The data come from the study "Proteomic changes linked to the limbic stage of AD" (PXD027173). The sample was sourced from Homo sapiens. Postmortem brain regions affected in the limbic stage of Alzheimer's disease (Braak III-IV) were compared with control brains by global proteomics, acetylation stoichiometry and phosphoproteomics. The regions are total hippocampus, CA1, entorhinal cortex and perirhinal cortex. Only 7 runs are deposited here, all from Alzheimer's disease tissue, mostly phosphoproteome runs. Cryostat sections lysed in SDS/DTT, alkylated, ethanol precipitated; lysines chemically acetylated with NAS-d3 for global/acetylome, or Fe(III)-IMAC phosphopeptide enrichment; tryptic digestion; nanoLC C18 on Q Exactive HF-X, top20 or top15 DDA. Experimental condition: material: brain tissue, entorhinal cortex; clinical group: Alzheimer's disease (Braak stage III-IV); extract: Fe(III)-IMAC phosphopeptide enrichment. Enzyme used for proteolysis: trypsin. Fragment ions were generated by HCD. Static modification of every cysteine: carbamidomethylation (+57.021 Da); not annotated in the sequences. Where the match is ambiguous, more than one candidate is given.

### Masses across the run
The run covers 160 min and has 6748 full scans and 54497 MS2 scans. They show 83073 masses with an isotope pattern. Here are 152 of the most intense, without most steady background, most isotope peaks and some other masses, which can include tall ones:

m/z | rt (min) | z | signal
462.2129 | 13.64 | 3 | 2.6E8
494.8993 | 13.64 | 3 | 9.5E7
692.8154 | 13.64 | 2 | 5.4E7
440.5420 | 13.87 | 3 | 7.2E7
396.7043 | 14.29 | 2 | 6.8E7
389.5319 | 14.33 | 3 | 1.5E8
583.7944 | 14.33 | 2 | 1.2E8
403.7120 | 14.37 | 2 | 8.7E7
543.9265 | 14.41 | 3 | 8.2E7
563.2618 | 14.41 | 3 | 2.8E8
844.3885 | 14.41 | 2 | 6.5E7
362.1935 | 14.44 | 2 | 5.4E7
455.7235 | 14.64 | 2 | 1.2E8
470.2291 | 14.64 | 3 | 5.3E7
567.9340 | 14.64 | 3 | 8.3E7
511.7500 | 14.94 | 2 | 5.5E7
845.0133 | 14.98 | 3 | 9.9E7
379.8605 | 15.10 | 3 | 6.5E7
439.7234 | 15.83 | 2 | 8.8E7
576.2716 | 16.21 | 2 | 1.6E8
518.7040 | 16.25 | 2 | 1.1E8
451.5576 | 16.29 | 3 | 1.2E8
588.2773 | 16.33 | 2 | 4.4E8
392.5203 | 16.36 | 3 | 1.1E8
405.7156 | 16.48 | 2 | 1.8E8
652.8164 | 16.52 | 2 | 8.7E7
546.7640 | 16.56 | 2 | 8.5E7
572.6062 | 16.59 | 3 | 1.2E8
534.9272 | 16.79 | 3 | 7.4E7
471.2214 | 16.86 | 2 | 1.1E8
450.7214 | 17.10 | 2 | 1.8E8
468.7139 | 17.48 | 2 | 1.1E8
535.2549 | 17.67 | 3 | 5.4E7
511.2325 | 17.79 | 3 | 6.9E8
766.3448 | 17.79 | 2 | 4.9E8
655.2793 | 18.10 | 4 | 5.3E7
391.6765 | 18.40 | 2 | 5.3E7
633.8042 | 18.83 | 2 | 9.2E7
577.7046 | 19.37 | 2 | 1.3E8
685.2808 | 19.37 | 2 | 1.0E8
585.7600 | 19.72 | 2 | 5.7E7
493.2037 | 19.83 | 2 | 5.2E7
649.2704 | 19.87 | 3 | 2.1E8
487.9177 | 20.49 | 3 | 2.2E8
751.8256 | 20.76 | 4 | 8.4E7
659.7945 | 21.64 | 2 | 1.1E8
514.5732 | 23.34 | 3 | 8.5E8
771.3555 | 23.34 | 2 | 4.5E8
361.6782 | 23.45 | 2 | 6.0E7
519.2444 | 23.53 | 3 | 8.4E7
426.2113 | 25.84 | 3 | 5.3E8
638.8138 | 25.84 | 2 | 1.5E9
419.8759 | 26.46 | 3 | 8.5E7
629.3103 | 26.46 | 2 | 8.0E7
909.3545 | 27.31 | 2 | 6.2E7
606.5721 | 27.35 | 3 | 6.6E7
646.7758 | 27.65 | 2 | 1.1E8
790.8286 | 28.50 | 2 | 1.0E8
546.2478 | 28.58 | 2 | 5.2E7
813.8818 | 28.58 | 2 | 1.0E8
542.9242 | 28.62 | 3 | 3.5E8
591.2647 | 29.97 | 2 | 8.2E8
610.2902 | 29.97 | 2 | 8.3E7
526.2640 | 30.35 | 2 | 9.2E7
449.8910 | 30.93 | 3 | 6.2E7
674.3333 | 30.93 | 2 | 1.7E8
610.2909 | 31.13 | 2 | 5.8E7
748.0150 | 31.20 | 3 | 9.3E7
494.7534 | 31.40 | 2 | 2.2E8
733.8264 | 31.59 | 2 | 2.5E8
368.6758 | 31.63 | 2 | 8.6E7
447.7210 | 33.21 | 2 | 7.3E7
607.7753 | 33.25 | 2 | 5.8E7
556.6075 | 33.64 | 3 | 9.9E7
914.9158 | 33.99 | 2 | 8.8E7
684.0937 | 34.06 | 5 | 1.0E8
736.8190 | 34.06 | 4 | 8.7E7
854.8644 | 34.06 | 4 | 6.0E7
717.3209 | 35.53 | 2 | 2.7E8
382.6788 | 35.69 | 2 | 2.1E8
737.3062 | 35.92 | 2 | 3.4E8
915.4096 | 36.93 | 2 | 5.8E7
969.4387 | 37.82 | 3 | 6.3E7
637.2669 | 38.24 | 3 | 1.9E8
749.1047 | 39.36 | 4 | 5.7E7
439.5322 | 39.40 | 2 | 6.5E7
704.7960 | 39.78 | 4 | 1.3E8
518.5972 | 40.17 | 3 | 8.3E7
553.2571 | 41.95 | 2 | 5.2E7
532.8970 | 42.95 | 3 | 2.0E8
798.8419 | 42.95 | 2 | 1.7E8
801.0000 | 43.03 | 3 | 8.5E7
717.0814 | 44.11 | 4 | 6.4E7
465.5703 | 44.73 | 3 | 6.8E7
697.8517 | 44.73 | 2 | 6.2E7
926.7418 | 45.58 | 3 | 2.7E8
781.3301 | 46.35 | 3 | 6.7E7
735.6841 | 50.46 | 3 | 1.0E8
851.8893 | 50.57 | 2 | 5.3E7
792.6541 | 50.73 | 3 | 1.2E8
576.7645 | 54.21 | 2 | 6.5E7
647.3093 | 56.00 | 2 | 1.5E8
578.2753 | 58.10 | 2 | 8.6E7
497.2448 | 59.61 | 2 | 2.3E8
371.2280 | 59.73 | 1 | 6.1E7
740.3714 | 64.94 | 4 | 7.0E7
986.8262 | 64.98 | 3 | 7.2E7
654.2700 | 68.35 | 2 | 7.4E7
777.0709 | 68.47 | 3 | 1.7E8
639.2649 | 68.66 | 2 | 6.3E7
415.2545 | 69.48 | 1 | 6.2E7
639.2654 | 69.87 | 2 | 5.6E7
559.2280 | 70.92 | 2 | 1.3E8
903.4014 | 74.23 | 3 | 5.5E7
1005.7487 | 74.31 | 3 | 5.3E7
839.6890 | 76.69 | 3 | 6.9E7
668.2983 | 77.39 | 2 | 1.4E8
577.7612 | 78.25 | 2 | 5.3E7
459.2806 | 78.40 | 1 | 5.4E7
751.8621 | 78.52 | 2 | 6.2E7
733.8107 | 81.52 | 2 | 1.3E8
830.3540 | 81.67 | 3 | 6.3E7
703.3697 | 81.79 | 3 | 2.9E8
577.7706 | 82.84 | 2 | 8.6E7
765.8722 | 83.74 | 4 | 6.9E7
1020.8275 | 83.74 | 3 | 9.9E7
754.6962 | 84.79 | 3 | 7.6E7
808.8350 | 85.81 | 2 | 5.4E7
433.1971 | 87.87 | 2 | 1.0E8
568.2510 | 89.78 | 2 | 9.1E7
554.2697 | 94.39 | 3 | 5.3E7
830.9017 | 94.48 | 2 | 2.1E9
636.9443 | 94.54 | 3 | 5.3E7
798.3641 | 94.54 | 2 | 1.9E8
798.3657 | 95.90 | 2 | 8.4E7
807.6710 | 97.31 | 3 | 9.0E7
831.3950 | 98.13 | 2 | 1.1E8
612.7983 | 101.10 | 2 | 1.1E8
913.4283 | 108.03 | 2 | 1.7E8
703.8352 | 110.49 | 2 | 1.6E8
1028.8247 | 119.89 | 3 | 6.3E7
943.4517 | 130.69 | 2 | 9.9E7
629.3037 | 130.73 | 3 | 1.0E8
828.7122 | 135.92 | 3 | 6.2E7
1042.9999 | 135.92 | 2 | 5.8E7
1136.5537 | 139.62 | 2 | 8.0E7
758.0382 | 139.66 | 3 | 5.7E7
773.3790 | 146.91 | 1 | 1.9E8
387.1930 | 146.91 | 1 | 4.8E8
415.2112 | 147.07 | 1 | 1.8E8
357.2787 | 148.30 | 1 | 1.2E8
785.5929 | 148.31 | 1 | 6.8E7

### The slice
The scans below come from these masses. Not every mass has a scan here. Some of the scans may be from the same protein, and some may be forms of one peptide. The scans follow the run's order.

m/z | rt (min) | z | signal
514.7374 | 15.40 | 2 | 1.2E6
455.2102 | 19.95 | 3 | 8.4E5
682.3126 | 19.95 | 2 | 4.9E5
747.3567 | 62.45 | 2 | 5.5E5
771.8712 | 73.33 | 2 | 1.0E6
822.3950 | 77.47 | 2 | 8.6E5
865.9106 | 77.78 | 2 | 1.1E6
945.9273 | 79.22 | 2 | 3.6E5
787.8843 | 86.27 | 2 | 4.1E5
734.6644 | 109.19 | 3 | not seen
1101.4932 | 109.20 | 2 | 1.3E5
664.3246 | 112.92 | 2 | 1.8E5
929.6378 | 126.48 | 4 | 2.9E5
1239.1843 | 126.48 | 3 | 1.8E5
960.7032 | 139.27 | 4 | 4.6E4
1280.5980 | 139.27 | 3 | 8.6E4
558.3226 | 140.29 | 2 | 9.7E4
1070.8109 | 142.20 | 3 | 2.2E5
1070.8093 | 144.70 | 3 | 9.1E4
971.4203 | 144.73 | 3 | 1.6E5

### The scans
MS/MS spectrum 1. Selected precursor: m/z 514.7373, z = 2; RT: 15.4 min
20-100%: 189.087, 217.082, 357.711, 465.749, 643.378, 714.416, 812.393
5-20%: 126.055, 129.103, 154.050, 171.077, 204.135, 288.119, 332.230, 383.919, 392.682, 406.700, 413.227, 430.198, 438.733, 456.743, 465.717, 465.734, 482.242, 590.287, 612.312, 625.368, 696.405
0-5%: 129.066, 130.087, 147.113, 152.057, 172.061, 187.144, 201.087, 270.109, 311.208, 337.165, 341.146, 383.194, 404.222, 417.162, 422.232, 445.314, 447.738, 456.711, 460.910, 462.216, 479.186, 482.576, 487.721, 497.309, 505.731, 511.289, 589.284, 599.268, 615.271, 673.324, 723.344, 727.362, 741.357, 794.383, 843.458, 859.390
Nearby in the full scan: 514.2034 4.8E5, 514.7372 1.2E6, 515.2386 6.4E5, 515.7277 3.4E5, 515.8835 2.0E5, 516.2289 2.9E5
Peaks accounted for:
129.103	y_1-H2O
130.087	y_1-NH3
147.113	y_1
189.087	a_2
201.087	internal-EA
204.135	y_2
217.082	b_2
270.109	b_3-H2O
288.119	b_3
332.230	y_3
357.711	y_7-H3PO4²⁺
406.700	y_7²⁺
417.162	b_4
422.232	y_8-H3PO4²⁺
445.314	y_4
462.216	y_8-H2O²⁺
465.749	p-H3PO4²⁺
505.731	p-H2O²⁺
599.268	b_6-H3PO4
612.312	y_5
643.378	y_6-H3PO4
714.416	y_7-H3PO4
723.344	y_6-H2O
727.362	b_7-H3PO4
741.357	y_6
794.383	y_7-H2O
812.393	y_7
843.458	y_8-H3PO4
Top candidate: SEAES(ph)LKGK [very high, 99%]

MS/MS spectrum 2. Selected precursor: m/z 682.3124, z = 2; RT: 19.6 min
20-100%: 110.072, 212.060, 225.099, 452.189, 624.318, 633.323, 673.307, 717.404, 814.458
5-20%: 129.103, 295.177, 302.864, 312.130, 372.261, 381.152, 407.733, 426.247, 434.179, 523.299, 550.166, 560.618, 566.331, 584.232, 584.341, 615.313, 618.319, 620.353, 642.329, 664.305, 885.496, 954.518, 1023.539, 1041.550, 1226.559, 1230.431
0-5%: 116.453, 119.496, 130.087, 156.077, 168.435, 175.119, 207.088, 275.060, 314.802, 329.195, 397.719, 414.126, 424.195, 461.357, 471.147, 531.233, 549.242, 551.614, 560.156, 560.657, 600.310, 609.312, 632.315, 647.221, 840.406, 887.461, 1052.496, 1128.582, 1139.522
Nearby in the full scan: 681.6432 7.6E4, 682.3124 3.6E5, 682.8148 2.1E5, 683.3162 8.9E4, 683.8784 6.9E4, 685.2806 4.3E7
Peaks accounted for:
110.072	imm. H
175.119	y_1
207.088	b_2-H2O
225.099	b_2
312.130	b_3
329.195	y_3
381.152	b_4-H3PO4
407.733	y_8²⁺
426.247	y_4
452.189	b_5-H3PO4
523.299	y_5
549.242	b_6-H3PO4
550.166	b_5
620.353	y_6
633.323	p-H3PO4²⁺
647.221	b_6
673.307	p-H2O²⁺
717.404	y_7
814.458	y_8
840.406	b_9-H3PO4
885.496	y_9
954.518	y_10-H3PO4
1041.550	y_11-H3PO4
1052.496	y_10
1128.582	y_12-H3PO4
1139.522	y_11
1226.559	y_12
Top candidate: HSSS(ph)APPPPPPGR [very high, 99%]

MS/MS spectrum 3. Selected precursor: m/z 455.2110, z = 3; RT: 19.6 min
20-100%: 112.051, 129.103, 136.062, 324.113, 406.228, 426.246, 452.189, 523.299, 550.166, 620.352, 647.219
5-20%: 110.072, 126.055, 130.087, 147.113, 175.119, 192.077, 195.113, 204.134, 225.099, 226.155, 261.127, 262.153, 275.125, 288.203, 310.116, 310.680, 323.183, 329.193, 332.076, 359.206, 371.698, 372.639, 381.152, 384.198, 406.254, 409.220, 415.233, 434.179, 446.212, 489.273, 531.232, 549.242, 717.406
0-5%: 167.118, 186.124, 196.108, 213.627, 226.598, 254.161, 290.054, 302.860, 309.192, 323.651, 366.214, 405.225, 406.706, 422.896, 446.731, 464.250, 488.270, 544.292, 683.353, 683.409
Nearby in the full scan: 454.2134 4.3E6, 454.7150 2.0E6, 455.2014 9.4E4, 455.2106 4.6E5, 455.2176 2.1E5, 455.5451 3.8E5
Peaks accounted for:
110.072	imm. H
167.118	internal-PP-CO
175.119	y_1
195.113	internal-PP
213.627	y_4²⁺
225.099	b_2
226.598	b_5-H3PO4²⁺
262.153	y_5²⁺
275.125	b_6-H3PO4²⁺
310.680	y_6²⁺
323.651	b_7-H3PO4²⁺
324.113	b_6²⁺
329.193	y_3
359.206	y_7²⁺
372.639	b_7²⁺
381.152	b_4-H3PO4
409.220	y_4-NH3
426.246	y_4
452.189	b_5-H3PO4
523.299	y_5
549.242	b_6-H3PO4
550.166	b_5
620.352	y_6
647.219	b_6
717.406	y_7
Top candidate: HSSS(ph)APPPPPPGR [low, 50%] / HSS(ph)SAPPPPPPGR [low, 45%] / HS(ph)SSAPPPPPPGR [very low, 5%]

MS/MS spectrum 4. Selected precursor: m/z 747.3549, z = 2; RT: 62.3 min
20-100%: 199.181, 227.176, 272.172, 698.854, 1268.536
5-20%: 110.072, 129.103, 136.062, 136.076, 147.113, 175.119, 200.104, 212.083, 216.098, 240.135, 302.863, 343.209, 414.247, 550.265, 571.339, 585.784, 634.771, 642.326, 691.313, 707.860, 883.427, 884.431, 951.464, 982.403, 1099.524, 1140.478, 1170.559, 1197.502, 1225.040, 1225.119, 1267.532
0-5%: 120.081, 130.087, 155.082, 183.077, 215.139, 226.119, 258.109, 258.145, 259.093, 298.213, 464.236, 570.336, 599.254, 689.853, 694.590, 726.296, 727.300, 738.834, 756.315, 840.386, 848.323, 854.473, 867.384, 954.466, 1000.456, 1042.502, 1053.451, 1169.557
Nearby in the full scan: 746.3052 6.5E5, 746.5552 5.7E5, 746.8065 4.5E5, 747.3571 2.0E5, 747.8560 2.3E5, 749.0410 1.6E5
Peaks accounted for:
175.119	y_1
199.181	a_2
216.098	internal-AGS
227.176	b_2
240.135	internal-AAP
272.172	y_2
298.213	b_3
343.209	y_3
414.247	y_4
570.336	y_6
738.834	p-NH3²⁺
954.466	y_10-H3PO4
1169.557	y_13-H3PO4
1267.532	y_13
Top candidate: ILAGSADS(ph)EGVAAPR [very high, 98%]

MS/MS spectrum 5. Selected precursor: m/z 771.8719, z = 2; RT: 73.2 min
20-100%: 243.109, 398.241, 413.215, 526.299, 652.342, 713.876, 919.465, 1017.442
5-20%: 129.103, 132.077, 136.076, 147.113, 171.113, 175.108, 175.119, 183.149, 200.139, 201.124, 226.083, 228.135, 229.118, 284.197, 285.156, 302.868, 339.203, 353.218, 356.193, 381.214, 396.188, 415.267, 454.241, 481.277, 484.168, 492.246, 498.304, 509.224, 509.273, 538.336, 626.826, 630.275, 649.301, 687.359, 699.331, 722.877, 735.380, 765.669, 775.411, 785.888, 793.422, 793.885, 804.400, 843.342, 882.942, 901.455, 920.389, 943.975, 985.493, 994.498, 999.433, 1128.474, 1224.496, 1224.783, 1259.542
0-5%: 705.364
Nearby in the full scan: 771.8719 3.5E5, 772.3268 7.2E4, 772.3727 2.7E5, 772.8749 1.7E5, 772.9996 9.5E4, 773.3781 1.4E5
Peaks accounted for:
171.113	b_2
175.108	y_2
228.135	y_3-H2O
243.109	internal-NQ
284.197	b_3
285.156	internal-GLN
356.193	internal-LNQ
381.214	b_4-NH3
398.241	b_4
413.215	internal-GLNQ
454.241	y_5
498.304	a_5
509.224	y_10²⁺
509.273	b_5-NH3
526.299	b_5
630.275	y_12²⁺
649.301	b_12²⁺
652.342	y_7
722.877	p-H3PO4²⁺
735.380	y_8-H3PO4
793.422	b_8-H3PO4
919.465	y_10-H3PO4
920.389	y_9
999.433	y_10-H2O
1017.442	y_10
1128.474	y_11-NH3
1259.542	y_12
Top candidate: IGLNQPST(ph)PTHAAGV [high, 90%] / IGLNQPS(ph)TPTHAAGV [very low, 10%]

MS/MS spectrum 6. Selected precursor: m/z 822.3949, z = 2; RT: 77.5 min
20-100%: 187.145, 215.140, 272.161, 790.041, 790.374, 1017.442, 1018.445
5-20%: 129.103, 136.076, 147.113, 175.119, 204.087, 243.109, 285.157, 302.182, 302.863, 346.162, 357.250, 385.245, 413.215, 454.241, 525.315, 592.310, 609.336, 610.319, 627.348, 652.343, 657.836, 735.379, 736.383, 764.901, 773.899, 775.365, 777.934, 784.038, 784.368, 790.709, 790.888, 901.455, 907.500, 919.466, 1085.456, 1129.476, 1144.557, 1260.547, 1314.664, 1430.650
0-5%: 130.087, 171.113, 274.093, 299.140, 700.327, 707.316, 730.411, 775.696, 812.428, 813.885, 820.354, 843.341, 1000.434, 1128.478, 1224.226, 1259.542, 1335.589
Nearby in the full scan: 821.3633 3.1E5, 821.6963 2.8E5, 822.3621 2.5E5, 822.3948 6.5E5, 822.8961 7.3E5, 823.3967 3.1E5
Against scan 5, this peptide measures about 101.05 Da heavier. Recurring here: scan 5's y_5, y_7, y_10 and y_12. Shifted by that mass: scan 5's b_2 to 272.161 (b_3 here), b_3 to 385.245 (b_4 here), b_5 to 627.348 (b_6 here).
Peaks accounted for:
187.145	a_2
215.140	b_2
272.161	b_3
285.157	internal-GLN
357.250	a_4
385.245	b_4
413.215	internal-GLNQ
454.241	y_5
609.336	b_6-H2O
610.319	b_6-NH3
627.348	b_6
652.343	y_7
735.379	y_8-H3PO4
813.885	p-NH3²⁺
919.466	y_10-H3PO4
1017.442	y_10
1128.478	y_11-NH3
1259.542	y_12
Top candidate: TIGLNQPST(ph)PTHAAGV [high, 85%] / TIGLNQPS(ph)TPTHAAGV [very low, 5%]

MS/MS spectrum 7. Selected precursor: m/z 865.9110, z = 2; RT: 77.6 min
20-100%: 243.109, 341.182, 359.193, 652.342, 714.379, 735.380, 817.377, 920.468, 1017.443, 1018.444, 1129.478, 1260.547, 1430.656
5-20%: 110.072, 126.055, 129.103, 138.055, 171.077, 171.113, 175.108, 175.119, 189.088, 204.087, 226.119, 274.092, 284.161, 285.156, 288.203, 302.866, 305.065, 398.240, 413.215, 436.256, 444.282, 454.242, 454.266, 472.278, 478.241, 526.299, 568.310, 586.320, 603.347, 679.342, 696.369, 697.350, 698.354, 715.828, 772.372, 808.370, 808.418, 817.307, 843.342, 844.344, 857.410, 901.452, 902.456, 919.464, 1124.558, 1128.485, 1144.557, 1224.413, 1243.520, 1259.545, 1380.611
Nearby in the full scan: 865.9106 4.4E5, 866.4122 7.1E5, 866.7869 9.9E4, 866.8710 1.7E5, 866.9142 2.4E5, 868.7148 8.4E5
Compared with scan 6, the neutral mass is about 87.03 Da heavier. The peaks in common include that scan's y_5, y_7, y_10 and y_12. Shifted by that mass: scan 6's b_3 to 359.193 (b_4 here), b_4 to 472.278 (b_5 here), b_6 to 714.379 (b_7 here).
Peaks accounted for:
110.072	imm. H
171.077	b_2-H2O
171.113	internal-IG
175.108	y_2
189.088	b_2
226.119	internal-QP
243.109	internal-NQ
284.161	b_3-H2O
285.156	internal-GLN
341.182	b_4-H2O
359.193	b_4
398.240	internal-IGLN
413.215	internal-GLNQ
444.282	a_5
454.242	y_5
454.266	b_5-H2O
472.278	b_5
478.241	internal-PTHAA
568.310	b_6-H2O
586.320	b_6
652.342	y_7
696.369	b_7-H2O
697.350	b_7-NH3
714.379	b_7
735.380	y_8-H3PO4
919.464	y_10-H3PO4
920.468	y_10-H3PO4 13C
1017.443	y_10
1128.485	y_11-NH3
1259.545	y_12
1260.547	b_12-NH3
Top candidate: STIGLNQPST(ph)PTHAAGV [high, 95%]

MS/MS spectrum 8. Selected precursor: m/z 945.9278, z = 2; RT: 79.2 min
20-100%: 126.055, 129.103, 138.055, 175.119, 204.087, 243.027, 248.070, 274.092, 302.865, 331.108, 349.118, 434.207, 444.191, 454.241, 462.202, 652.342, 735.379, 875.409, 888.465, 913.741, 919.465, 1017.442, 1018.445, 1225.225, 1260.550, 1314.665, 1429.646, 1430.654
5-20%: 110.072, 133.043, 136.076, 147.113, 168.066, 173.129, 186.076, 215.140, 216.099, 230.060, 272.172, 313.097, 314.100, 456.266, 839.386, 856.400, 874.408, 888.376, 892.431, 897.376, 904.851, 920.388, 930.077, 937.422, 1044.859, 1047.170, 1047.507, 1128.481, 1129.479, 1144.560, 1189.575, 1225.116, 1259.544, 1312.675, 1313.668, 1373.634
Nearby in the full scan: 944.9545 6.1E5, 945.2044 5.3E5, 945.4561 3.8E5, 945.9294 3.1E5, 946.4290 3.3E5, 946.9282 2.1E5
Compared with scan 7, this peptide measures about 160.03 Da heavier. The peaks in common include that scan's y_5, y_7, y_10 and y_12. Moved by the same mass: scan 7's b_2 to 349.118 (b_3 here), b_7 to 874.408 (b_8 here).
Peaks accounted for:
110.072	imm. H
133.043	a_1
230.060	b_2-H2O
248.070	b_2
331.108	b_3-H2O
349.118	b_3
434.207	a_4
444.191	b_4-H2O
454.241	y_5
462.202	b_4
652.342	y_7
735.379	y_8-H3PO4
856.400	b_8-H2O
874.408	b_8
919.465	y_10-H3PO4
920.388	y_9
1017.442	y_10
1018.445	y_10 13C
1128.481	y_11-NH3
1129.479	y_11-NH3 13C
1259.544	y_12
1429.646	y_14
Top candidate: CSTIGLNQPST(ph)PTHAAGV [high, 90%] / CSTIGLNQPS(ph)TPTHAAGV [very low, 10%]

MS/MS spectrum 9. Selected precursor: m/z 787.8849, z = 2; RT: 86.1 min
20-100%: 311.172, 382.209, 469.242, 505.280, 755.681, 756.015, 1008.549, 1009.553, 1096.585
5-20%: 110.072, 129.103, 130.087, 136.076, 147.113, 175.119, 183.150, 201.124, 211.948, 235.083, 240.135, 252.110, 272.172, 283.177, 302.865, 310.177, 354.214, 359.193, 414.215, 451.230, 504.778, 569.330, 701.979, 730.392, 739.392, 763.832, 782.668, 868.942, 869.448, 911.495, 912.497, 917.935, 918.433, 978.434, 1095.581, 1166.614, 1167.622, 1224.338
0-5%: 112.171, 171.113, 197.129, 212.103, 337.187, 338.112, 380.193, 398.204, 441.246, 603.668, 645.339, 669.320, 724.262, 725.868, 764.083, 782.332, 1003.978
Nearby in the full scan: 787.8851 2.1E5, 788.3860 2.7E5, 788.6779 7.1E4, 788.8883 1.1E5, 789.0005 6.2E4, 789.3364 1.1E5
Peaks accounted for:
171.113	b_2
175.119	y_1
240.135	b_3-H3PO4
272.172	y_2
311.172	b_4-H3PO4
338.112	b_3
382.209	b_5-H3PO4
469.242	b_6-H3PO4
504.778	y_10²⁺
911.495	y_9
1008.549	y_10
1095.581	y_11
1166.614	y_12
Top candidate: GLS(ph)AASPPLAETGAPR [very high, 99%]

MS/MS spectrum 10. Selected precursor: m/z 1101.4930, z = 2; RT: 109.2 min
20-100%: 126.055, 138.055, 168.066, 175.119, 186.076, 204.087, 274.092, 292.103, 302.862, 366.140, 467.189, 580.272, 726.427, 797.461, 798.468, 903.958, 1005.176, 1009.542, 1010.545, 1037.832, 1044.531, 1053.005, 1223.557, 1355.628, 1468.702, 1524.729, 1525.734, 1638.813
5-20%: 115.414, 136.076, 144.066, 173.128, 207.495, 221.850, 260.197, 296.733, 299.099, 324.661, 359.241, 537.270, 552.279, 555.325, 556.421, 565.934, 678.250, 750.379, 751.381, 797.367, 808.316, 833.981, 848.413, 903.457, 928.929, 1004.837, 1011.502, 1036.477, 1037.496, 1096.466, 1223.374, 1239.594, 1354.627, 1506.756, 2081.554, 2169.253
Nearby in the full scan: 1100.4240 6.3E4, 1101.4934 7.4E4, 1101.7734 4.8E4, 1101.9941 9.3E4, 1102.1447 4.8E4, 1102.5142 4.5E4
Peaks accounted for:
175.119	y_1
299.099	b_3-H3PO4
359.241	y_3
467.189	b_5-H3PO4
580.272	b_6-H3PO4
678.250	b_6
726.427	y_7
750.379	b_8-H3PO4
797.461	y_8
903.457	y_18²⁺
1009.542	y_10
1239.594	y_12
1354.627	y_13
1524.729	y_15
1525.734	y_15 13C
Top candidate: NS(ph)DPALGLDDDPDAPAAQLAR [very high, 99%]

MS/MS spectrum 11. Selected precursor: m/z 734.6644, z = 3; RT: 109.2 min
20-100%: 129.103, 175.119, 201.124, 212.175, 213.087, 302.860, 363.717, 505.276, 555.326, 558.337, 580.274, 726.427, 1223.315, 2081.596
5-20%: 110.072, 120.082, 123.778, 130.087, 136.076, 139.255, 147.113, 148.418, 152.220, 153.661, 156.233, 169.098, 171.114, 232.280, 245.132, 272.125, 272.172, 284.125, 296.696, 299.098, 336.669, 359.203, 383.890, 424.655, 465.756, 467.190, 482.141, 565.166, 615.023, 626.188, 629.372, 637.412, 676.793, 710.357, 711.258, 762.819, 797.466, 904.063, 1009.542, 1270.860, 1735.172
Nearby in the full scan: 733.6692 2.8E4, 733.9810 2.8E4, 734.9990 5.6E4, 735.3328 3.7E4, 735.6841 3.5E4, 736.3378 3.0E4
Same neutral mass as scan 10, in a different charge state and at about the same time. Shared peaks include scan 10's y_1, y_7, y_8 and y_10.
Peaks accounted for:
175.119	y_1
284.125	internal-DPA
299.098	b_3-H3PO4
363.717	y_7²⁺
467.190	b_5-H3PO4
505.276	y_10²⁺
558.337	y_5
565.166	b_5
580.274	b_6-H3PO4
629.372	y_6
726.427	y_7
797.466	y_8
1009.542	y_10
Top candidate: NS(ph)DPALGLDDDPDAPAAQLAR [high, 90%]

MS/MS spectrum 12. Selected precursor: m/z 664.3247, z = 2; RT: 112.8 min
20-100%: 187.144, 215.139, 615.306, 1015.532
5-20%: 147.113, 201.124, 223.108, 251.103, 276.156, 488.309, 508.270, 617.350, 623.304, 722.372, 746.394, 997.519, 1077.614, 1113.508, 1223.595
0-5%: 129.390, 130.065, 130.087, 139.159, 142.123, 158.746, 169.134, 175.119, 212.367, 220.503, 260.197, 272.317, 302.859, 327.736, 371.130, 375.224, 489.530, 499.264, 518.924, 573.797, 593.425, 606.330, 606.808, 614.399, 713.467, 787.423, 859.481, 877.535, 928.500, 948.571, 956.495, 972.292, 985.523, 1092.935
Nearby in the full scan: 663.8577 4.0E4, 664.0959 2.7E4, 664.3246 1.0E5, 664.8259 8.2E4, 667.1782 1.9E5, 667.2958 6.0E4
Peaks accounted for:
130.087	y_1-NH3
147.113	y_1
187.144	a_2
201.124	internal-IS
215.139	b_2
276.156	y_2
375.224	y_3
488.309	y_4
508.270	y_9-H3PO4²⁺
617.350	y_5
746.394	y_6
859.481	y_7
928.500	y_8-H3PO4
1015.532	y_9-H3PO4
1113.508	y_9
Top candidate: TISS(ph)LEEIVEK [high, 95%] / TIS(ph)SLEEIVEK [very low, 5%]

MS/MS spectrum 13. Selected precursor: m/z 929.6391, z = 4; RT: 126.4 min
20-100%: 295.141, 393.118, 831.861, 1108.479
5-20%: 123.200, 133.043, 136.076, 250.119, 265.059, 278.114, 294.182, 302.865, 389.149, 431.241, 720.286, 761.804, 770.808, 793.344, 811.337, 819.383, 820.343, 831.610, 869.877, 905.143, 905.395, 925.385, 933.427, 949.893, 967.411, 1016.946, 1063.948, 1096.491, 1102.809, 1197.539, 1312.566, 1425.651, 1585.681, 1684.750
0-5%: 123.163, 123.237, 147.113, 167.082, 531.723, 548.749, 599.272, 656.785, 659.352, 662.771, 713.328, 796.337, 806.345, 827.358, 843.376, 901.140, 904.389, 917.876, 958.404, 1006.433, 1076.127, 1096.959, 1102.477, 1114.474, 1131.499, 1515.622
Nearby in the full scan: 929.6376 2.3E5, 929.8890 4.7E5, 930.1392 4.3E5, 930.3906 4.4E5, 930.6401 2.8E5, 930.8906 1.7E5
Peaks accounted for:
133.043	imm. C(cam)
136.076	imm. Y
147.113	y_1
167.082	b_2-H3PO4
250.119	internal-YN-CO
265.059	b_2
278.114	internal-YN
294.182	y_2
295.141	b_3-H3PO4
389.149	internal-CLD
393.118	b_3
431.241	y_3
548.749	y_8²⁺
599.272	y_9²⁺
656.785	y_10²⁺
659.352	y_5
713.328	y_11²⁺
793.344	y_12²⁺
819.383	y_6
831.610	y_27⁴⁺
831.861	y_27⁴⁺ 13C
843.376	y_20³⁺
905.143	p-H3PO4⁴⁺
905.395	p-H3PO4⁴⁺ 13C
917.876	b_16-H3PO4²⁺
925.385	p-NH3⁴⁺
933.427	y_7
967.411	b_17-H3PO4²⁺
1016.946	b_18-H3PO4²⁺
1076.127	y_26³⁺
1096.491	y_8
1096.959	b_19-H3PO4²⁺
1108.479	y_27³⁺
1131.499	y_18²⁺
1197.539	y_9
1312.566	y_10
1425.651	y_11
1515.622	y_24²⁺
1585.681	y_12
1684.750	y_13
Top candidate: S(ph)PQPPVEEEDEHFDDTVVCLDTYNCDLHFK [very high, 99%]

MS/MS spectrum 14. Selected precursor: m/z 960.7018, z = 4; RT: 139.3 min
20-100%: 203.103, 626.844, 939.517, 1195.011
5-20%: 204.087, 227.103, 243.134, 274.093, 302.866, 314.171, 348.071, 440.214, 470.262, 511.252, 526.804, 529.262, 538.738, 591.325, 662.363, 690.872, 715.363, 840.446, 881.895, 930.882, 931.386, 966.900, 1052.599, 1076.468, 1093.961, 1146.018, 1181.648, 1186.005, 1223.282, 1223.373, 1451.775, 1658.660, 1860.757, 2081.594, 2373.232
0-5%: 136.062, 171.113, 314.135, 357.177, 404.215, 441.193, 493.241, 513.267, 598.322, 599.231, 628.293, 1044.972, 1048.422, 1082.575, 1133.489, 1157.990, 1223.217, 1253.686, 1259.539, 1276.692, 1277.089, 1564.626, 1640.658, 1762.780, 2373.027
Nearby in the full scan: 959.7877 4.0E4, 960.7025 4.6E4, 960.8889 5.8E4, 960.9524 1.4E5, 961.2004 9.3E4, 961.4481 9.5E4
Peaks accounted for:
171.113	b_2
203.103	y_2
227.103	internal-PE
243.134	internal-LE
314.135	y_3-H2O
314.171	internal-ALE
357.177	b_4
513.267	internal-PGKTE
529.262	internal-PTSTAA
538.738	y_10²⁺
598.322	b_7
599.231	internal-PEAGED
715.363	y_7
840.446	b_9
881.895	y_18-H3PO4²⁺
930.882	y_18²⁺
931.386	y_18²⁺ 13C
939.517	b_10
1052.599	b_11
1076.468	y_10
1133.489	y_11
1146.018	y_24-H3PO4²⁺
1181.648	b_12
1186.005	y_24-H2O²⁺
1195.011	y_24²⁺
1451.775	b_16
1762.780	y_18-H3PO4
1860.757	y_18
Top candidate: VAGEGALELVLEAAGAPTSTAAPEAGEDEGPPS(ph)PGKTEPS [high, 90%]

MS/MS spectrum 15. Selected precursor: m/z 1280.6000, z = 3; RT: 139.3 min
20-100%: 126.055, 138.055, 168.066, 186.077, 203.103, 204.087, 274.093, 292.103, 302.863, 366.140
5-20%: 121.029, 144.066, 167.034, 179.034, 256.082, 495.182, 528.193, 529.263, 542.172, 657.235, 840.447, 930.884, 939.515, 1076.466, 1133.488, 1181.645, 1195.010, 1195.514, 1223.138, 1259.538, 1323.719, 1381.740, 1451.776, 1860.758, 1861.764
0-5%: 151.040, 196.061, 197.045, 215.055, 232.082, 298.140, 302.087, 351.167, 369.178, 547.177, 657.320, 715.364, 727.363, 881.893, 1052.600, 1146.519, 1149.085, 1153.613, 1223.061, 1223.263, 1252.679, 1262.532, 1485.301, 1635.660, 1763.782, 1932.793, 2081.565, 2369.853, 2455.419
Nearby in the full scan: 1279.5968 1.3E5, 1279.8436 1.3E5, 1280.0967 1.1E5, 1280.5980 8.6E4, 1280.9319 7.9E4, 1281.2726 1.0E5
The same neutral mass as scan 14, in a different charge state and at about the same time. Recurring here: that scan's b_16, y_2, y_7, y_10, y_11, y_18, y_18²⁺ and y_24²⁺.
Peaks accounted for:
203.103	y_2
715.364	y_7
727.363	b_8
840.447	b_9
881.893	y_18-H3PO4²⁺
930.884	y_18²⁺
939.515	b_10
1052.600	b_11
1076.466	y_10
1133.488	y_11
1181.645	b_12
1195.010	y_24²⁺
1195.514	y_24²⁺ 13C
1252.679	b_13
1262.532	y_12
1323.719	b_14
1451.776	b_16
1860.758	y_18
1861.764	y_18 13C
Top candidate: VAGEGALELVLEAAGAPTSTAAPEAGEDEGPPS(ph)PGKTEPS [high, 90%]

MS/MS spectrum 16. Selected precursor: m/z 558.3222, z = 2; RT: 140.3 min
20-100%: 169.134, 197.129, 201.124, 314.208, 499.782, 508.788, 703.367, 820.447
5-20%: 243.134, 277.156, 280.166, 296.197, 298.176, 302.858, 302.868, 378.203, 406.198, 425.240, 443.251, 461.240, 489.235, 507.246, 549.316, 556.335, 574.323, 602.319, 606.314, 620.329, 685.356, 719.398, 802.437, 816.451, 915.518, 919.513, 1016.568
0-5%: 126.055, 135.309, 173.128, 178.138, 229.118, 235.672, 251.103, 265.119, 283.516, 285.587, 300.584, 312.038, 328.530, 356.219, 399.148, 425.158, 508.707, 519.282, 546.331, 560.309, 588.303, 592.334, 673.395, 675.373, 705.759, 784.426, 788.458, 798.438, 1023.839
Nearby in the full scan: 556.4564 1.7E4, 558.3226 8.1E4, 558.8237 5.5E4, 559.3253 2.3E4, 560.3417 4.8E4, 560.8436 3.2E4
Peaks accounted for:
169.134	a_2
197.129	b_2
201.124	y_2
243.134	internal-LE
265.119	internal-TY
277.156	internal-YL
280.166	internal-PVT-H2O
296.197	b_3
298.176	internal-PVT
314.208	y_3
356.219	internal-LEL
378.203	internal-TYL
406.198	internal-YLE
425.240	y_4-H2O
443.251	y_4
461.240	internal-PVTY
507.246	internal-TYLE
519.282	internal-YLEL
549.316	p-H2O²⁺
556.335	y_5
560.309	b_5
574.323	internal-PVTYL
673.395	b_6
703.367	internal-PVTYLE
719.398	y_6
784.426	b_7-H2O
802.437	b_7
820.447	y_7
915.518	b_8
919.513	y_8
1016.568	y_9
Top candidate: VPVTYLELLS(-h2o) [high, 90%]

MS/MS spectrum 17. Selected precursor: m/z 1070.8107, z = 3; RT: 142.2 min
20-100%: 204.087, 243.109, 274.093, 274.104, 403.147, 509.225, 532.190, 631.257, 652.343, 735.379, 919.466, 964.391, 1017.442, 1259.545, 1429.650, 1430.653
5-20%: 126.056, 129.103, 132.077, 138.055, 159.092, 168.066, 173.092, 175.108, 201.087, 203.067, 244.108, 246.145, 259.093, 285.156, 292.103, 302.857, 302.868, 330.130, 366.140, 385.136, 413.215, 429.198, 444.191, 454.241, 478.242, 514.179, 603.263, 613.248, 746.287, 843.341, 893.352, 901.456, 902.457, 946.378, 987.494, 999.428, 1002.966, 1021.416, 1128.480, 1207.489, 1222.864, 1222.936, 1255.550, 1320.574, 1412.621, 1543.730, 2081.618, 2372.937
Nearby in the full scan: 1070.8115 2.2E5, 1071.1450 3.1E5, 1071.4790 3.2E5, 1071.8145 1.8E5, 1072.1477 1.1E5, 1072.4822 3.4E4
Against scan 8, this peptide measures about 1319.57 Da heavier. Recurring here: that scan's y_5, y_7, y_10, y_12 and y_14.
Peaks accounted for:
159.092	imm. W
173.092	internal-AE-CO
175.108	y_2
201.087	internal-AE
203.067	b_2
243.109	internal-NQ
244.108	internal-GW
246.145	y_3
259.093	internal-EE
274.104	b_3
285.156	internal-GLN
330.130	internal-AEE
385.136	b_4-H2O
403.147	b_4
413.215	internal-GLNQ
429.198	internal-AEEV
454.241	y_5
478.242	internal-PTHAA
509.225	y_10²⁺
514.179	b_5-H2O
532.190	b_5
603.263	a_6
613.248	b_6-H2O
631.257	b_6
652.343	y_7
735.379	y_8-H3PO4
746.287	b_7
893.352	b_8
919.466	y_10-H3PO4
946.378	b_9-H2O
964.391	b_9
999.428	y_10-H2O
1017.442	y_10
1021.416	b_10
1128.480	y_11-NH3
1207.489	b_11
1259.545	y_12
1320.574	b_12
1412.621	y_14-NH3
1429.650	y_14
1430.653	y_14 13C
Top candidate: SDAEEVDFAGWLCSTIGLNQPST(ph)PTHAAGV [high, 95%]

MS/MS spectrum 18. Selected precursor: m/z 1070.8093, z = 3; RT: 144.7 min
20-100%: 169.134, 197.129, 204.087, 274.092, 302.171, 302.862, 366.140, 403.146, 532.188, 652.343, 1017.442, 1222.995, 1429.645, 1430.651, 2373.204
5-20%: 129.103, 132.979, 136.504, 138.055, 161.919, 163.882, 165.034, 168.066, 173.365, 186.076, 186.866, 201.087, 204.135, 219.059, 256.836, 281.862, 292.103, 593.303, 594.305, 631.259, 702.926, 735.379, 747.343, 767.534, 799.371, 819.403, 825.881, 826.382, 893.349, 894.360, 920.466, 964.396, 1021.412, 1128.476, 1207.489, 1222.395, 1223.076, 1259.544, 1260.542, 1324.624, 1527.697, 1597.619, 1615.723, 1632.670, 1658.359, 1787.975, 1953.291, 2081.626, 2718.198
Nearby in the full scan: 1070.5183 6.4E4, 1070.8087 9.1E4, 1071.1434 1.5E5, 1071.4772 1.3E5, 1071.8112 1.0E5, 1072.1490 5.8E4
Same precursor as scan 17, but 2 min later. Shared peaks include scan 17's b_8, b_9, b_10, b_11, y_7, y_10, y_12 and y_14.
Peaks accounted for:
302.171	internal-STI
403.146	b_4
532.188	b_5
631.259	b_6
652.343	y_7
735.379	y_8-H3PO4
893.349	b_8
894.360	b_8 13C
964.396	b_9
1017.442	y_10
1021.412	b_10
1128.476	y_11-NH3
1207.489	b_11
1259.544	y_12
1260.542	y_12 13C
1429.645	y_14
1430.651	y_14 13C
Top candidate: SDAEEVDFAGWLCSTIGLNQPST(ph)PTHAAGV [high, 85%]

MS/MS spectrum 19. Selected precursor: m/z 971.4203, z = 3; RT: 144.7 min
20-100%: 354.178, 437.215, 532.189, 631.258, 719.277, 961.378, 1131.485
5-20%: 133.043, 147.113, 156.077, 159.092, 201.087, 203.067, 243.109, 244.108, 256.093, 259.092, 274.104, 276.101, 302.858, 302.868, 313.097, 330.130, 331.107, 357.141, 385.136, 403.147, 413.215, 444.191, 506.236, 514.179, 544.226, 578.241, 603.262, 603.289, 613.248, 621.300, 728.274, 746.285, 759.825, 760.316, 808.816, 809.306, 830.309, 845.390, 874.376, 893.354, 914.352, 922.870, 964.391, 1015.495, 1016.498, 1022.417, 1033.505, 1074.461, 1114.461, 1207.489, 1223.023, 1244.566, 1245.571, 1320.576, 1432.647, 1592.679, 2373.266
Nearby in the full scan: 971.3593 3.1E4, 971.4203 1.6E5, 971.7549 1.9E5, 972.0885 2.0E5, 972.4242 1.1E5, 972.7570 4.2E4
Against scan 18, this peptide measures about 298.17 Da lighter. The peaks in common include that scan's b_4, b_5, b_6, b_8, b_9 and b_11. Shifted by that mass: scan 18's y_7 to 354.178 (y_3 here), y_10 to 719.277 (y_6 here), y_12 to 961.378 (y_8 here), y_14 to 1131.485 (y_10 here).
Peaks accounted for:
133.043	imm. C(cam)
156.077	y_1
159.092	imm. W
201.087	internal-AE
203.067	b_2
243.109	internal-NQ
244.108	internal-GW
256.093	b_3-H2O
259.092	y_4-H2O²⁺
274.104	b_3
330.130	internal-AEE
354.178	y_3
385.136	b_4-H2O
403.147	b_4
413.215	internal-GLNQ
437.215	y_4-H3PO4
514.179	b_5-H2O
532.189	b_5
603.262	a_6
613.248	b_6-H2O
621.300	y_6-H3PO4
631.258	b_6
719.277	y_6
728.274	b_7-H2O
746.285	b_7
830.309	y_7-NH3
893.354	b_8
961.378	y_8
964.391	b_9
1033.505	y_10-H3PO4
1074.461	y_9
1114.461	y_10-NH3
1131.485	y_10
1207.489	b_11
1244.566	y_11
1245.571	y_11 13C
1320.576	b_12
1432.647	y_13
1592.679	y_14
Top candidate: SDAEEVDFAGWLCSTIGLNQPST(ph)PTH [high, 95%]

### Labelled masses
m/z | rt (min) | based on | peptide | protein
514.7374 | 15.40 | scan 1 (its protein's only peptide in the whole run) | SEAES(ph)LKGK | GNB5 (rests on one peptide)
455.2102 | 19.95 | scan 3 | HSSS(ph)APPPPPPGR (site uncertain) | WIPF2
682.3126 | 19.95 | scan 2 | HSSS(ph)APPPPPPGR | WIPF2
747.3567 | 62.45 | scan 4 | ILAGSADS(ph)EGVAAPR | PCSK1N
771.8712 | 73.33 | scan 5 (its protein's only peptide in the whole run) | IGLNQPST(ph)PTHAAGV (site uncertain) | MAP2K1 (rests on one peptide)
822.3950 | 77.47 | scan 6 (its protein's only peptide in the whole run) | TIGLNQPST(ph)PTHAAGV (site uncertain) | MAP2K1 (rests on one peptide)
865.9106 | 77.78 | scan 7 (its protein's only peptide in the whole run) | STIGLNQPST(ph)PTHAAGV | MAP2K1 (rests on one peptide)
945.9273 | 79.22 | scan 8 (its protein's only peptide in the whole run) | CSTIGLNQPST(ph)PTHAAGV (site uncertain) | MAP2K1 (rests on one peptide)
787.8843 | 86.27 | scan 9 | GLS(ph)AASPPLAETGAPR | PCSK1N
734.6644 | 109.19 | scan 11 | NS(ph)DPALGLDDDPDAPAAQLAR | PCSK1N
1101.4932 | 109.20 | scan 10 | NS(ph)DPALGLDDDPDAPAAQLAR | PCSK1N
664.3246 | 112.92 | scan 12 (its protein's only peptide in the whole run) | TISS(ph)LEEIVEK (site uncertain) | TMEM192 (rests on one peptide)
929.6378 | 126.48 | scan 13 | S(ph)PQPPVEEEDEHFDDTVVCLDTYNCDLHFK | HNRNPU
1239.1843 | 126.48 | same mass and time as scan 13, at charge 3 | S(ph)PQPPVEEEDEHFDDTVVCLDTYNCDLHFK | HNRNPU
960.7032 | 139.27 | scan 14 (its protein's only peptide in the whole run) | VAGEGALELVLEAAGAPTSTAAPEAGEDEGPPS(ph)PGKTEPS | DNLZ (rests on one peptide)
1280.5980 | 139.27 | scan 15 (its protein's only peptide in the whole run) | VAGEGALELVLEAAGAPTSTAAPEAGEDEGPPS(ph)PGKTEPS | DNLZ (rests on one peptide)
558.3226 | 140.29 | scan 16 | VPVTYLELLS(-h2o) | SH3GLB2
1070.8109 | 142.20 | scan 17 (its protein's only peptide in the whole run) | SDAEEVDFAGWLCSTIGLNQPST(ph)PTHAAGV | MAP2K1 (rests on one peptide)
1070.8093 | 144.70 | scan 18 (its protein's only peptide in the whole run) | SDAEEVDFAGWLCSTIGLNQPST(ph)PTHAAGV | MAP2K1 (rests on one peptide)
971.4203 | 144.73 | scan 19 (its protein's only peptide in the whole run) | SDAEEVDFAGWLCSTIGLNQPST(ph)PTH | MAP2K1 (rests on one peptide)

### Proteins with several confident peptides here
- Scans 4, 9, 10 and 11: 3 peptides of ProSAAS (PCSK1N, Q9UHG2). These scans cover residues 42-57, 118-138 and 202-216 of its 260 residues.
- Scans 5, 6, 7, 8, 17, 18 and 19: 6 peptides of Dual specificity mitogen-activated protein kinase kinase 1 (MAP2K1, Q02750). These scans cover residues 364-393 of its 393 residues.